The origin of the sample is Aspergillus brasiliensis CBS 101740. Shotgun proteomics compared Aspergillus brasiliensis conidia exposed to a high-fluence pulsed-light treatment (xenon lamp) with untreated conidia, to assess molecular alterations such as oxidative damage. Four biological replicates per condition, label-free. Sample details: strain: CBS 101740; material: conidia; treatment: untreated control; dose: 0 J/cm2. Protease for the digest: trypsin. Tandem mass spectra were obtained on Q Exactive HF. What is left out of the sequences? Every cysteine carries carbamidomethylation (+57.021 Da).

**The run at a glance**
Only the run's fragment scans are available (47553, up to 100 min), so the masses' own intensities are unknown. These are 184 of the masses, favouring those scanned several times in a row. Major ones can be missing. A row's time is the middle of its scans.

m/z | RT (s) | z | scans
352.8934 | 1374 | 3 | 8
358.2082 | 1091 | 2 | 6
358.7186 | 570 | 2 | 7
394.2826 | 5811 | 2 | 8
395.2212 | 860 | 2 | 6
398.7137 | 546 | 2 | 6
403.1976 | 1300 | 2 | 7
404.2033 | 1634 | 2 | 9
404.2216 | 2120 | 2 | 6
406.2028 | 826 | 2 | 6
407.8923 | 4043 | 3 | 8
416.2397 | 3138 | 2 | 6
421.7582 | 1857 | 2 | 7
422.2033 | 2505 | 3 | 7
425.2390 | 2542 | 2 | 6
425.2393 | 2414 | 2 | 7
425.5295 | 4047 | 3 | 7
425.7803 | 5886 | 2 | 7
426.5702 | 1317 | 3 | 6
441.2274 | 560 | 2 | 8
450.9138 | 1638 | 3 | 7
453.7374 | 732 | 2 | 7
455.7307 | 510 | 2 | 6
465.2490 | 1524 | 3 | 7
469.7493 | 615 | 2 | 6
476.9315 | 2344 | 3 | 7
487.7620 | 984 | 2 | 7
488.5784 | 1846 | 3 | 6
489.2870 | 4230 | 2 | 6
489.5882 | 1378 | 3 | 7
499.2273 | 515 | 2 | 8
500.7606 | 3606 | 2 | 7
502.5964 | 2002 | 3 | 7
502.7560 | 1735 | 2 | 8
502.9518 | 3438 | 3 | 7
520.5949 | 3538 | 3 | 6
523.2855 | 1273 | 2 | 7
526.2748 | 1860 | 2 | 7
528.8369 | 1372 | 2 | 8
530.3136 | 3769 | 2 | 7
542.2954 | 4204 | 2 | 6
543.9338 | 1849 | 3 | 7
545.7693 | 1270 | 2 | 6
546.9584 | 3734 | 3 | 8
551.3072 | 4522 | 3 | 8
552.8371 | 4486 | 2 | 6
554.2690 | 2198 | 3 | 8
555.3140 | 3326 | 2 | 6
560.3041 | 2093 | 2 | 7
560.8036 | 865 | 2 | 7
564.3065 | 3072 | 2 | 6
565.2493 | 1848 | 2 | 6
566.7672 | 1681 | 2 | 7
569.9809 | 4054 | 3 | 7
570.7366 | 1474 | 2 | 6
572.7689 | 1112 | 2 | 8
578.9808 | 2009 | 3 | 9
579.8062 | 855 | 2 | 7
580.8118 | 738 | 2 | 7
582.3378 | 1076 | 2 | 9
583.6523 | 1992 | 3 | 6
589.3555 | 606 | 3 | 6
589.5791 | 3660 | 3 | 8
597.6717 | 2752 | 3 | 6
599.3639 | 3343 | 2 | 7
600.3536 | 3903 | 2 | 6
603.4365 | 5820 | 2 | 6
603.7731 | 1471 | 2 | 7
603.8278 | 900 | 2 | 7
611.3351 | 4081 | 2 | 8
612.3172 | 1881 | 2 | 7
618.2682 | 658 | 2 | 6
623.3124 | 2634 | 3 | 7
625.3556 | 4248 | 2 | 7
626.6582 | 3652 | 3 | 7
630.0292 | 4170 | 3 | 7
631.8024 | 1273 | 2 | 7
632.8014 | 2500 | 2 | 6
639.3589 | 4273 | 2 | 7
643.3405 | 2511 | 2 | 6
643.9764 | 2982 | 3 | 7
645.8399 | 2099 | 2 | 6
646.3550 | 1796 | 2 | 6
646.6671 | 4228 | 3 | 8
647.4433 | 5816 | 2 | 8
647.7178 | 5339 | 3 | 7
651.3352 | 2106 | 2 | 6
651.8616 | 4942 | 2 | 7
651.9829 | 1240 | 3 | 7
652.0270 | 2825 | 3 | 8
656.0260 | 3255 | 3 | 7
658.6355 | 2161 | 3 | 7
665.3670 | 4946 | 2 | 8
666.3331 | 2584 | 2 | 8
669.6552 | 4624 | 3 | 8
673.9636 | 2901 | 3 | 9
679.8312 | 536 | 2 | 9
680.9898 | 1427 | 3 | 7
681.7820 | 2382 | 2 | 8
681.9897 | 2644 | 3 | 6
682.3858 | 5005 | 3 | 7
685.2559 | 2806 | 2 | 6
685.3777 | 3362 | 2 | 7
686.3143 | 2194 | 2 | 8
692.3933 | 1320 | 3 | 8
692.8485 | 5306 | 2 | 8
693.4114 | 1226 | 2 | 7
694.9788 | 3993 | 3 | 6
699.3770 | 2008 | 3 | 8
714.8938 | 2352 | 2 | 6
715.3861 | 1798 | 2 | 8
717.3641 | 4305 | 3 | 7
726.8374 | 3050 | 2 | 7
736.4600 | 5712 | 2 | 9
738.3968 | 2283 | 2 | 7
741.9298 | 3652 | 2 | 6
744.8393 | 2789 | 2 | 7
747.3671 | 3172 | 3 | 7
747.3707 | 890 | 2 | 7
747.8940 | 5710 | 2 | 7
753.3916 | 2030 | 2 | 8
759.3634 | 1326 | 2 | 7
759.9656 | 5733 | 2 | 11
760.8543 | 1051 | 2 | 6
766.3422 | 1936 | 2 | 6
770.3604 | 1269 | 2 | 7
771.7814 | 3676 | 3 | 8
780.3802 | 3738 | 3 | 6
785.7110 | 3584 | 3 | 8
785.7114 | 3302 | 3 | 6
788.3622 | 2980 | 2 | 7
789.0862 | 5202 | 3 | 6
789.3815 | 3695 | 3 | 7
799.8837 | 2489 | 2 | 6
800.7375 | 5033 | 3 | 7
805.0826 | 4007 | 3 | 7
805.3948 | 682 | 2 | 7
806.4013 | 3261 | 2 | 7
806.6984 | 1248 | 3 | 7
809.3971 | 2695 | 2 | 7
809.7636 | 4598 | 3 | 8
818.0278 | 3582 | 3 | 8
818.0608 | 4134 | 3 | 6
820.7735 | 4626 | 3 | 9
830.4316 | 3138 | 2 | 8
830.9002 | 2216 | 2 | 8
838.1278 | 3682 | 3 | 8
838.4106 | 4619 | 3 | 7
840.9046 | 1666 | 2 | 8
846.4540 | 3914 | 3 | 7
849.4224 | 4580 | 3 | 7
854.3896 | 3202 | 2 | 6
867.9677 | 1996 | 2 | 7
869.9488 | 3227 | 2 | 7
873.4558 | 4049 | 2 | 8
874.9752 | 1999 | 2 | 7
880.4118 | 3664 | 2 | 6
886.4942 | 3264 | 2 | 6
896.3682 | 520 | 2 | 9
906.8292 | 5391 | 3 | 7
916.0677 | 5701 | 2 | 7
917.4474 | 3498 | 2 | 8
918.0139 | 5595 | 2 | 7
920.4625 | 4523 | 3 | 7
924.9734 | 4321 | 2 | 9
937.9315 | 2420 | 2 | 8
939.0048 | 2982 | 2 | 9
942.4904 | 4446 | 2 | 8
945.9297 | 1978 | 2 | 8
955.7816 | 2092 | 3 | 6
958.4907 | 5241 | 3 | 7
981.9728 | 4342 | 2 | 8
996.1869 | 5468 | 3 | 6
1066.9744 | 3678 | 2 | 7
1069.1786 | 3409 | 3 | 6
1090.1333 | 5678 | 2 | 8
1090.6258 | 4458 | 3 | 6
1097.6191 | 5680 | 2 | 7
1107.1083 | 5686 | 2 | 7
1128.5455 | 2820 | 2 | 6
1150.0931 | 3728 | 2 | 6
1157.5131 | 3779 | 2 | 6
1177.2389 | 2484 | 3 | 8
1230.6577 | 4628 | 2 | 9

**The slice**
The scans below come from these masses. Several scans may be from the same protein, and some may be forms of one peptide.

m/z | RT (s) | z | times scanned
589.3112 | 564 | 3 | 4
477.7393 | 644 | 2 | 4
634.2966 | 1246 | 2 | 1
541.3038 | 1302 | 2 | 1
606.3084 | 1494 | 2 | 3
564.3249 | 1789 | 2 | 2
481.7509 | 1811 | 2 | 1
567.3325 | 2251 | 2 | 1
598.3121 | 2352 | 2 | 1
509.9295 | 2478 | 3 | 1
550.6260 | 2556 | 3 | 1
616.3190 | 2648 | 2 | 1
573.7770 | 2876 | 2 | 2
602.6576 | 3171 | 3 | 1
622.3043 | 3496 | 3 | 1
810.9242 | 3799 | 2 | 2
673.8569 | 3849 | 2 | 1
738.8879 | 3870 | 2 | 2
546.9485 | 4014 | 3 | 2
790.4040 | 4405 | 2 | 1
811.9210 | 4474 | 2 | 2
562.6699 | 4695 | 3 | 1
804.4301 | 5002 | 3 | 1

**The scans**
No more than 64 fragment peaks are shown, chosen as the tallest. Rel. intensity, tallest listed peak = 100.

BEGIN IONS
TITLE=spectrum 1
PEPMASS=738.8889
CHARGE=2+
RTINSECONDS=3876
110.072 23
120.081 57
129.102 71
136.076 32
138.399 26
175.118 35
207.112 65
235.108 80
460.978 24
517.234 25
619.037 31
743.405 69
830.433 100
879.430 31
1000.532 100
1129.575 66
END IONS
Fragment ions: F immonium (120.081), y1 (175.118), a2 (207.112), b2 (235.108), y7 (743.405), y8 (830.433), y10 (1000.532), y11 (1129.575)
Candidate sequences:
* SFIEGLSGPEALTR - 0.90

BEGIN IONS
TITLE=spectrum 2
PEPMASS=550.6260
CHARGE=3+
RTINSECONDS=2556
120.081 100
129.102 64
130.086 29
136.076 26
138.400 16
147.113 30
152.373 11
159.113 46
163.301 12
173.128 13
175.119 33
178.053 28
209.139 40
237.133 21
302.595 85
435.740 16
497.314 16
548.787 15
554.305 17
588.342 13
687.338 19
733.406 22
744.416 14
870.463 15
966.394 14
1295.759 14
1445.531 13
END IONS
Fragment ions: F immonium (120.081), y1-H2O (129.102), y1-NH3 (130.086), y1 (147.113), a2 (209.139), b2 (237.133), y8^2 (435.740), y10^2 (548.787), b5 (554.305), y7 (733.406), y8 (870.463)
Candidate sequences:
* HVFGIPEHADSLSLK - 0.90

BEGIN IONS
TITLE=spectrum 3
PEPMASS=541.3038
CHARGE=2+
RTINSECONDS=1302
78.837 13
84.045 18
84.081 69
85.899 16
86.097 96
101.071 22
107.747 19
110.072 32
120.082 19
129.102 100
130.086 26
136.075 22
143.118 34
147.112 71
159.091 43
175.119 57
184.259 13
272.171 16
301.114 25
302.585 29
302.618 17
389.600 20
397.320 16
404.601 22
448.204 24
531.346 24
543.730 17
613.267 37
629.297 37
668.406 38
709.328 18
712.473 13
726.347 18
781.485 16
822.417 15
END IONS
Fragment ions: Q-NH3 immonium (84.045), K-NH3 immonium (84.081), L/I immonium (86.097), Q immonium (101.071), H immonium (110.072), y1-H2O (129.102), y1-NH3 (130.086), y1 (147.112), b3 (301.114), y5 (531.346), y6 (668.406), b7 (709.328), y7 (781.485), b8 (822.417)
Candidate sequences:
* DGQLHGTILK - 0.99

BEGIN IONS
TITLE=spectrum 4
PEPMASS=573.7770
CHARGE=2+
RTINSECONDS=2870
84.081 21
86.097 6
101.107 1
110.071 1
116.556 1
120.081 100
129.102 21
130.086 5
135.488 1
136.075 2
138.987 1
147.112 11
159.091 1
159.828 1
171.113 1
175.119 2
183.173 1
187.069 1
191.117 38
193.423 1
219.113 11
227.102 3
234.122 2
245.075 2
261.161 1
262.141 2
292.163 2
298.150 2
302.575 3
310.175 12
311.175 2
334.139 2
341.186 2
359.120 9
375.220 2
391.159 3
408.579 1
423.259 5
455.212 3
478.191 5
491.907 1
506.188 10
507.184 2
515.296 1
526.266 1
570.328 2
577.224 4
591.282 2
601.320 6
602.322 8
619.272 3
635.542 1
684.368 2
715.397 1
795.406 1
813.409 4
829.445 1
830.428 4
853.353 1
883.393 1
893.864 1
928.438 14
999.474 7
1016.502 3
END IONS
Fragment ions: K-NH3 immonium (84.081), L/I immonium (86.097), K immonium (101.107), F immonium (120.081), y1-H2O (129.102), y1-NH3 (130.086), Y immonium (136.075), y1 (147.112), internal-AD (187.069), a2 (191.117), b2 (219.113), internal-DE (245.075), internal-FI (261.161), y2-H2O (292.163), y2 (310.175), b3 (334.139), internal-DEN (359.120), internal-ENF (391.159), y3 (423.259), internal-DENF (506.188), y4 (570.328), b5 (577.224), y5 (684.368), y6-H2O (795.406), y6 (813.409), y7 (928.438), y8 (999.474)
Candidate sequences:
* FADENFIYK - 0.99

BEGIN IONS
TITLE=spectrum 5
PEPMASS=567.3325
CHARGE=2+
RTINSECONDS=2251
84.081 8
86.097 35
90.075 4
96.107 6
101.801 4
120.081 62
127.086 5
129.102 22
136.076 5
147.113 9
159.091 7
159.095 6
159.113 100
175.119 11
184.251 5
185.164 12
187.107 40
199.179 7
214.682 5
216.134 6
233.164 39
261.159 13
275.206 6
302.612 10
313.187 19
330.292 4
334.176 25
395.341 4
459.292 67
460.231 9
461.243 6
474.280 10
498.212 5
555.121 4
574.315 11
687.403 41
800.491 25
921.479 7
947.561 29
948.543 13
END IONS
Fragment ions: K-NH3 immonium (84.081), L/I immonium (86.097), F immonium (120.081), y1-H2O (129.102), y1 (147.113), a2 (159.113), b2 (187.107), internal-SK (216.134), internal-FI-CO (233.164), internal-FI (261.159), y2 (275.206), internal-PSK (313.187), b3 (334.176), y4 (459.292), y8^2 (474.280), y5 (574.315), y6 (687.403), y7 (800.491), y8 (947.561)
Candidate sequences:
* SVFIIDPSKK - 0.99

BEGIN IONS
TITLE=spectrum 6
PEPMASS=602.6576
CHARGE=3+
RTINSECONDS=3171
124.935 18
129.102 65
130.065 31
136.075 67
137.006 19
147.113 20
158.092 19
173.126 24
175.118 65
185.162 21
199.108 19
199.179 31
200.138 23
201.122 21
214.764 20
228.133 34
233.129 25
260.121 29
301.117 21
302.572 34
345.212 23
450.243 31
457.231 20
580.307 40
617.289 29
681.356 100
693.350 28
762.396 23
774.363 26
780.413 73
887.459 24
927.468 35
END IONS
Fragment ions: Y immonium (136.075), y1-NH3 (158.092), internal-VT-CO (173.126), y1 (175.118), a2 (199.179), internal-VT (201.122), y4 (580.307), y5 (681.356), b8 (927.468)
Candidate sequences:
* LLQNHSSFVVTYLER - 0.90

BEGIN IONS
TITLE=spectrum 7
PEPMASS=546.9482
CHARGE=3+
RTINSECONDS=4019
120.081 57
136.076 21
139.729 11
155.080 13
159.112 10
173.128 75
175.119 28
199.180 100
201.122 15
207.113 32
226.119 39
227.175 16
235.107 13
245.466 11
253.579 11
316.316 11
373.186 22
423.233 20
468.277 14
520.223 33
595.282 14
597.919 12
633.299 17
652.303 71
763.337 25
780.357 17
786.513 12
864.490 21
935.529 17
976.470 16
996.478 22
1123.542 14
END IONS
Fragment ions: F immonium (120.081), y1 (175.119), a2 (199.180), internal-PQ (226.119), b2 (227.175), internal-PQF (373.186), y3 (423.233), internal-PQFM(+15.99) (520.223), y5 (595.282), y6 (652.303), y7-NH3 (763.337), y7 (780.357)
Candidate sequences:
* IIPQFM(+15.99)LQGGDFTR - 0.90

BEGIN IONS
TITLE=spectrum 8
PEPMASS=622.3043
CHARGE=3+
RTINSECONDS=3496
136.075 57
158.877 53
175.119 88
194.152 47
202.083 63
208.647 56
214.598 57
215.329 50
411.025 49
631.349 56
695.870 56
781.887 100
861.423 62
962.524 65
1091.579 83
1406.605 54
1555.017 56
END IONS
Fragment ions: y1 (175.119), b3 (202.083), y11^2 (631.349), y12^2 (695.870), y14^2 (781.887), y8 (962.524), y9 (1091.579)
Candidate sequences:
* SGGTGDEGLEGEVKNFIR - 0.90

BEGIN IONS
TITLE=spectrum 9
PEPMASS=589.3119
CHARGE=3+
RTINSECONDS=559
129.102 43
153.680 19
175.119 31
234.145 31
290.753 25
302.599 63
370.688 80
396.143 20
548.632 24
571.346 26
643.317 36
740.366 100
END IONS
Fragment ions: y1 (175.119), y6^2 (370.688), y5 (643.317), y6 (740.366)
Candidate sequences:
* NKIQDKEGIPPDQQR - 0.60

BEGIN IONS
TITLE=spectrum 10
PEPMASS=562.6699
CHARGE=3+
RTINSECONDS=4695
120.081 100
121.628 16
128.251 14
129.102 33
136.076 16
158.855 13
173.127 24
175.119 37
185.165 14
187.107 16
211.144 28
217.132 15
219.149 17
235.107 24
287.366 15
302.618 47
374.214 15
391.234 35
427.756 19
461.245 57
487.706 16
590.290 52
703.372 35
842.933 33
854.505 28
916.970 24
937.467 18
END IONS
Fragment ions: F immonium (120.081), y1 (175.119), internal-VS (187.107), b2-NH3 (211.144), internal-SF (235.107), y4 (374.214), y5 (461.245), y6 (590.290), y7 (703.372), y9 (937.467)
Candidate sequences:
* VKLPLVVSFLESGAAR - 0.90

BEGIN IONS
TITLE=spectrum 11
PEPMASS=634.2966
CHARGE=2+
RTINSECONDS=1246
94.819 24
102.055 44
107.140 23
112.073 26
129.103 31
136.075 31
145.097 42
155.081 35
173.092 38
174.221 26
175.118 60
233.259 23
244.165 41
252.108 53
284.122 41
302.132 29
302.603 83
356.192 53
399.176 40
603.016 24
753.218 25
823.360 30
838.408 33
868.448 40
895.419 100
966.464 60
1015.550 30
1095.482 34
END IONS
Fragment ions: E immonium (102.055), Y immonium (136.075), a2 (145.097), b2-H2O (155.081), b2 (173.092), y1 (175.118), b3-H2O (284.122), b3 (302.132), y7 (838.408), y8 (895.419), y9 (966.464)
Candidate sequences:
* ATEAGYNSELGR - 0.90

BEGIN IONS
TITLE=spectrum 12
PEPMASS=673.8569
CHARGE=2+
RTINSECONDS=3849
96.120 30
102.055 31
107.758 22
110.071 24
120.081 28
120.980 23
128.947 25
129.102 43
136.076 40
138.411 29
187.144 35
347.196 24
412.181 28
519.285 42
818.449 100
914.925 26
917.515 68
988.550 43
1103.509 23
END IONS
Fragment ions: E immonium (102.055), b5-H2O (412.181), y5 (519.285), y7 (818.449), y8 (917.515), y9 (988.550)
Candidate sequences:
* AGETAVWLSLGSR - 0.90

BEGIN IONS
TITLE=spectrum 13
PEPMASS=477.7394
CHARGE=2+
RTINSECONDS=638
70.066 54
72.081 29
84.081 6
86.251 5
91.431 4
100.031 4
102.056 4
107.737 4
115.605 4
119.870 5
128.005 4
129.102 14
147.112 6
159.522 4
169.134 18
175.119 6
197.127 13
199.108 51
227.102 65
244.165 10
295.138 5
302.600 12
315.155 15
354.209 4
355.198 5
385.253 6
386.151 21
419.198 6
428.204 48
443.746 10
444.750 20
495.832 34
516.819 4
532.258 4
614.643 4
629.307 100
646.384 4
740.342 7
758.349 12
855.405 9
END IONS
Fragment ions: none made
Candidate sequences: no peptide assigned

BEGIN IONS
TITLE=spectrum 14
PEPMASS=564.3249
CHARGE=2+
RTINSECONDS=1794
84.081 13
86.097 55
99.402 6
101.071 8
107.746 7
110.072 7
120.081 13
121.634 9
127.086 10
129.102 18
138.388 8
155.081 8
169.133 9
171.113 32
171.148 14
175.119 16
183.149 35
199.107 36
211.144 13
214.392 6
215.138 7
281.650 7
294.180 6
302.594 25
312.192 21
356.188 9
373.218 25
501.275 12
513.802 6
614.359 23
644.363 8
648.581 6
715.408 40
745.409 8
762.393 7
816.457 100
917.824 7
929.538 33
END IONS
Fragment ions: L/I immonium (86.097), Q immonium (101.071), a2 (171.113), y1 (175.119), internal-PI-CO (183.149), b2 (199.107), internal-PI (211.144), internal-IT (215.138), b3-H2O (294.180), b3 (312.192), y3-NH3 (356.188), y3 (373.218), y4 (501.275), y9^2 (513.802), y5 (614.359), y6 (715.408), y7 (816.457), y8 (929.538)
Candidate sequences:
* TPITTLQPTR - 0.99

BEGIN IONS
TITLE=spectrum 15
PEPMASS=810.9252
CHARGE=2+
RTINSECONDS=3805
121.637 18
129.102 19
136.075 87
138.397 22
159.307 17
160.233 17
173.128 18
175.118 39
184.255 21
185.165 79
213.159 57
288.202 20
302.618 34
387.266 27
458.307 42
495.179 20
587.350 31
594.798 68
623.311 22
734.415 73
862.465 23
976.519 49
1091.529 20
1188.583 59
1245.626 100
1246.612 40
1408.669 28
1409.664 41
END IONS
Fragment ions: Y immonium (136.075), y1 (175.118), a2 (185.165), b2 (213.159), y2 (288.202), y3 (387.266), y4 (458.307), y5 (587.350), y10^2 (594.798), y11^2 (623.311), y6 (734.415), y7 (862.465), y8 (976.519), y9 (1091.529), y10 (1188.583), y11 (1245.626), y12 (1408.669), y12 13C (1409.664)
Candidate sequences:
* VLYGPDNQFEAVIR - 0.99

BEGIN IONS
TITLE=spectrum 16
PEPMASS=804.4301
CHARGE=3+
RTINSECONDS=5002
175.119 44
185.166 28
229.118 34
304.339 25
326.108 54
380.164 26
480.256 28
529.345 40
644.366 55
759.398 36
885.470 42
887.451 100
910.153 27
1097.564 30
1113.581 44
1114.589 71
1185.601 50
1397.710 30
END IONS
Fragment ions: y1 (175.119), a2 (185.166), internal-ID (229.118), y4 (529.345), y5 (644.366), y6 (759.398), b8 (885.470), y7 (887.451), y9-NH3 (1097.564), b10 (1113.581), y9 (1114.589), y10 (1185.601)
Candidate sequences:
* LVQETSNLIDIANIQDDLLQR - 0.90

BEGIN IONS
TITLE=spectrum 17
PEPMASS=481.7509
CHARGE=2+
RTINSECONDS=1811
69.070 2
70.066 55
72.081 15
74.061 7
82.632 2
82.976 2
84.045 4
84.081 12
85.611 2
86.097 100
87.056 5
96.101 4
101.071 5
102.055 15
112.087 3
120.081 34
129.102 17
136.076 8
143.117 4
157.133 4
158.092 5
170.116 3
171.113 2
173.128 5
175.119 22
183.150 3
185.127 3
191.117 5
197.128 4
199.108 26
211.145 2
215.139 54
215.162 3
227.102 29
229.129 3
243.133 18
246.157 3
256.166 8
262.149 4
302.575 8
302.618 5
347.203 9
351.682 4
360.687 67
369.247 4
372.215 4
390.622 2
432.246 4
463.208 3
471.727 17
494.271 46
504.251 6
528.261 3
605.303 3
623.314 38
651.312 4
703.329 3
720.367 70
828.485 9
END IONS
Fragment ions: P immonium (70.066), T immonium (74.061), E-H2O immonium (84.045), L/I immonium (86.097), E immonium (102.055), R-NH3 immonium (112.087), F immonium (120.081), y1-NH3 (158.092), y1 (175.119), internal-EP-CO (199.108), a2 (215.139), internal-EP (227.102), y2-NH3 (229.129), b2 (243.133), y2 (246.157), y3 (347.203), y6-H2O^2 (351.682), y6^2 (360.687), y4 (494.271), y5-H2O (605.303), y5 (623.314), y6 (720.367)
Candidate sequences:
* LEPEFTAR - 0.99

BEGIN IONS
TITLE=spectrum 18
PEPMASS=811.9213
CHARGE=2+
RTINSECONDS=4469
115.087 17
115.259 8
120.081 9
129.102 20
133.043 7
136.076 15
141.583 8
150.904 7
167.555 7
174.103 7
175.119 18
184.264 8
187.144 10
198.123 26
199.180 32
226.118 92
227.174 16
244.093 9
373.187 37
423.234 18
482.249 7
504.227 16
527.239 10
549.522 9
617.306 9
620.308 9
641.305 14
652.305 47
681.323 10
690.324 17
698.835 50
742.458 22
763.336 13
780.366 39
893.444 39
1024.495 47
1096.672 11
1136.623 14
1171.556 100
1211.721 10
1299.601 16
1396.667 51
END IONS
Relative to scan 7, the neutral mass is about 15.99 Da lighter. Shared peaks include scan 7's b2, y1, y3, y6 and y7.
Fragment ions: F immonium (120.081), y1 (175.119), internal-PQ-CO (198.123), a2 (199.180), internal-PQ (226.118), b2 (227.174), internal-PQF (373.187), y3 (423.234), y9-NH3^2 (504.227), y11-H2O^2 (641.305), y6 (652.305), y12-NH3^2 (690.324), y12^2 (698.835), y7-NH3 (763.336), y7 (780.366), y8 (893.444), y9 (1024.495), y10 (1171.556), y11 (1299.601), y12 (1396.667)
Candidate sequences:
* IIPQFMLQGGDFTR - 0.99

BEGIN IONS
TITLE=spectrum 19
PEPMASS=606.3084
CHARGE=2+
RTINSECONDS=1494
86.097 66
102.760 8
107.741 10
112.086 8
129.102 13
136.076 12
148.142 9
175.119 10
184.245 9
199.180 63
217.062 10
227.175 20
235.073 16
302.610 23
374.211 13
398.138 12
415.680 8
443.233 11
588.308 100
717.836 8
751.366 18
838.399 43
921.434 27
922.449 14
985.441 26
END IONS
Fragment ions: L/I immonium (86.097), R-NH3 immonium (112.086), Y immonium (136.076), y1 (175.119), a2 (199.180), internal-M(+15.99)S-H2O (217.062), b2 (227.175), internal-M(+15.99)S (235.073), b3 (374.211), internal-M(+15.99)SY (398.138), b4-H2O (443.233), y6 (588.308), y7 (751.366), y8 (838.399), y9-CH4SO (921.434), y9 (985.441)
Candidate sequences:
* LIM(+15.99)SYPASTGR - 0.99

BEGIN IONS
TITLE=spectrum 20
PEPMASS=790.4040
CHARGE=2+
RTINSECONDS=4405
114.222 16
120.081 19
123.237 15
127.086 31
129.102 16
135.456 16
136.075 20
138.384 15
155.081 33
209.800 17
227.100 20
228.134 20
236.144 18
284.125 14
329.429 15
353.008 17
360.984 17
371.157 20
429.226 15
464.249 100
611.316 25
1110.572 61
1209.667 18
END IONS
Fragment ions: F immonium (120.081), a2 (127.086), y1-H2O (129.102), Y immonium (136.075), b2 (155.081), internal-PE (227.100), b3 (284.125), b4 (371.157), y4 (464.249), y5 (611.316), y10 (1110.572), y11 (1209.667)
Candidate sequences:
* GPESVGLDITFPGYK - 0.90

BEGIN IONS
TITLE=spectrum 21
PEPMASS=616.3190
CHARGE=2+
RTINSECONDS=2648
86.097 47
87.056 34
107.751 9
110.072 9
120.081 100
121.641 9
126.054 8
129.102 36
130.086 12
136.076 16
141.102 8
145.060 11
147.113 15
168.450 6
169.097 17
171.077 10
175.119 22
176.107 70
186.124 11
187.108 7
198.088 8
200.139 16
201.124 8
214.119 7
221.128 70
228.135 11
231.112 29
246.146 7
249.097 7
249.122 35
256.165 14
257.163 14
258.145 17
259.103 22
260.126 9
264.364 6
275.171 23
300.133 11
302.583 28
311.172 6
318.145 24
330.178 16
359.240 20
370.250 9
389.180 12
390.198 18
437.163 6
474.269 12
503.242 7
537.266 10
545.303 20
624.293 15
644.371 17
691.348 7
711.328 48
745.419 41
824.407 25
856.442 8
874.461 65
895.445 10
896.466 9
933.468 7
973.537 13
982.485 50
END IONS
Fragment ions: L/I immonium (86.097), N immonium (87.056), b2 (145.060), y1 (175.119), b3 (259.103), y3 (359.240), y4 (474.269), y5 (545.303), y6 (644.371), y7 (745.419), y8 (874.461), y9 (973.537)
Candidate sequences:
* GSNVETVADALR - 0.99

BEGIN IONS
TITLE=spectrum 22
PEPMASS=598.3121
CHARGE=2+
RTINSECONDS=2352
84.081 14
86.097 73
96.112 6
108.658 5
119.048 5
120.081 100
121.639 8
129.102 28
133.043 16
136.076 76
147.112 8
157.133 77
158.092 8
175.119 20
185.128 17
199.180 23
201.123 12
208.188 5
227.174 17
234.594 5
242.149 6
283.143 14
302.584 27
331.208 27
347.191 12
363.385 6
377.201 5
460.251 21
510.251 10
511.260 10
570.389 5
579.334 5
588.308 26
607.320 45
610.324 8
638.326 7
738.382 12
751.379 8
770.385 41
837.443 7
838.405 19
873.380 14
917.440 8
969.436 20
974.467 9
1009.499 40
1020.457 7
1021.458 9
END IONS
Relative to scan 19, the neutral mass is about 15.99 Da lighter. Shared peaks include scan 19's b2, y1, y6, y7 and y8. Moved by the same mass: that scan's y9 to 969.436.
Fragment ions: L/I immonium (86.097), Y immonium (136.076), y1-NH3 (158.092), y1 (175.119), a2 (199.180), b2 (227.174), y6 (588.308), y7 (751.379), y8 (838.405), y9 (969.436)
Candidate sequences:
* LIMSYPASTGR - 0.99

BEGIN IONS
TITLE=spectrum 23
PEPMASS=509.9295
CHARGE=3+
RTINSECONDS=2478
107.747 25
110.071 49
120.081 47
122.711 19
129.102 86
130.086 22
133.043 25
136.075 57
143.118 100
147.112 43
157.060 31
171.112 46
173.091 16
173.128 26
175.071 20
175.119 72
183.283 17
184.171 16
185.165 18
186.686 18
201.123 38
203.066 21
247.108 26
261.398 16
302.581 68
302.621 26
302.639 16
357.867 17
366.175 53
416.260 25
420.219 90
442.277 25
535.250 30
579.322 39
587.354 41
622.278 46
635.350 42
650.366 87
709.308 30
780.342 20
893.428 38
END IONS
Fragment ions: H immonium (110.071), a2 (143.118), b2 (171.112), y1 (175.119), y6-H2O^2 (302.639), internal-DIH (366.175), y4 (420.219), y5 (535.250), y6 (622.278), b6 (635.350), y7 (709.308), y8 (780.342), y9 (893.428)
Candidate sequences:
* GLDIHVIASSDSTGR - 0.99

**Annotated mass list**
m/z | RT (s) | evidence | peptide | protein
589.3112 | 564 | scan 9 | NKIQDKEGIPPDQQR (uncertain) | a variant or close relative of Ubiquitin-like domain-containing protein (A0A1L9UX45), if the peptide is right
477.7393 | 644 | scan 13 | no label | -
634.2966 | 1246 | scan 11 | ATEAGYNSELGR | Non-repetitive nucleoporin (A0A1L9UL06)
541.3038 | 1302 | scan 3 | DGQLHGTILK | alpha-glucosidase (A0A1L9UCF5)
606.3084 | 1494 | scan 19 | LIM(+15.99)SYPASTGR | Thioredoxin domain-containing protein (A0A1L9UHR9)
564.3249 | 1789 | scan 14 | TPITTLQPTR | Non-repetitive nucleoporin (A0A1L9UL06)
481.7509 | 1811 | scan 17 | LEPEFTAR | Thioredoxin domain-containing protein (A0A1L9UHR9)
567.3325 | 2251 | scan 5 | SVFIIDPSKK | Thioredoxin domain-containing protein (A0A1L9UHR9)
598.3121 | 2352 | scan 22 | LIMSYPASTGR | Thioredoxin domain-containing protein (A0A1L9UHR9)
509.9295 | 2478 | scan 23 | GLDIHVIASSDSTGR | Non-repetitive nucleoporin (A0A1L9UL06)
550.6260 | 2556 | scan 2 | HVFGIPEHADSLSLK | alpha-glucosidase (A0A1L9UCF5)
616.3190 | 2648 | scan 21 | GSNVETVADALR | Non-repetitive nucleoporin (A0A1L9UL06)
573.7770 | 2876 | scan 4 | FADENFIYK | Peptidyl-prolyl cis-trans isomerase (A0A1L9UMX5)
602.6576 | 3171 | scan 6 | LLQNHSSFVVTYLER | Non-repetitive nucleoporin (A0A1L9UL06)
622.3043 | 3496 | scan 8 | SGGTGDEGLEGEVKNFIR | Non-repetitive nucleoporin (A0A1L9UL06)
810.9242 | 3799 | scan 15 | VLYGPDNQFEAVIR | alpha-glucosidase (A0A1L9UCF5)
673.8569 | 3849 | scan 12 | AGETAVWLSLGSR | Non-repetitive nucleoporin (A0A1L9UL06)
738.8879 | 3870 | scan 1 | SFIEGLSGPEALTR | Non-repetitive nucleoporin (A0A1L9UL06)
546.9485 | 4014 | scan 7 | IIPQFM(+15.99)LQGGDFTR | Peptidyl-prolyl cis-trans isomerase (A0A1L9UMX5)
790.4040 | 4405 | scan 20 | GPESVGLDITFPGYK | alpha-glucosidase (A0A1L9UCF5)
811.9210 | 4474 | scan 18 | IIPQFMLQGGDFTR | Peptidyl-prolyl cis-trans isomerase (A0A1L9UMX5)
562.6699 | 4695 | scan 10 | VKLPLVVSFLESGAAR | alpha-glucosidase (A0A1L9UCF5)
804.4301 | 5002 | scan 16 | LVQETSNLIDIANIQDDLLQR | Non-repetitive nucleoporin (A0A1L9UL06)

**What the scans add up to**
- Scans 1, 6, 8, 11, 12, 14, 16, 21 and 23: 9 peptides of Non-repetitive nucleoporin (ASPBRDRAFT_29283, A0A1L9UL06). These scans cover residues 238-252, 454-463, 510-522, 583-600, 735-748, 838-849, 873-884, 1028-1042 and 1112-1132 of its 1362 residues.
- Scans 2, 3, 10, 15 and 20: 5 peptides of alpha-glucosidase (ASPBRDRAFT_130580, A0A1L9UCF5). These scans cover residues 71-80, 88-103, 160-173 and 238-267 of its 957 residues.
- Scans 4, 7 and 18: 2 peptides of Peptidyl-prolyl cis-trans isomerase (ASPBRDRAFT_42598, A0A1L9UMX5). These scans cover residues 62-75 and 89-97 of its 174 residues.
- Scans 5, 17, 19 and 22: 3 peptides of Thioredoxin domain-containing protein (ASPBRDRAFT_44112, A0A1L9UHR9). These scans cover residues 60-67, 135-144 and 147-157 of its 222 residues.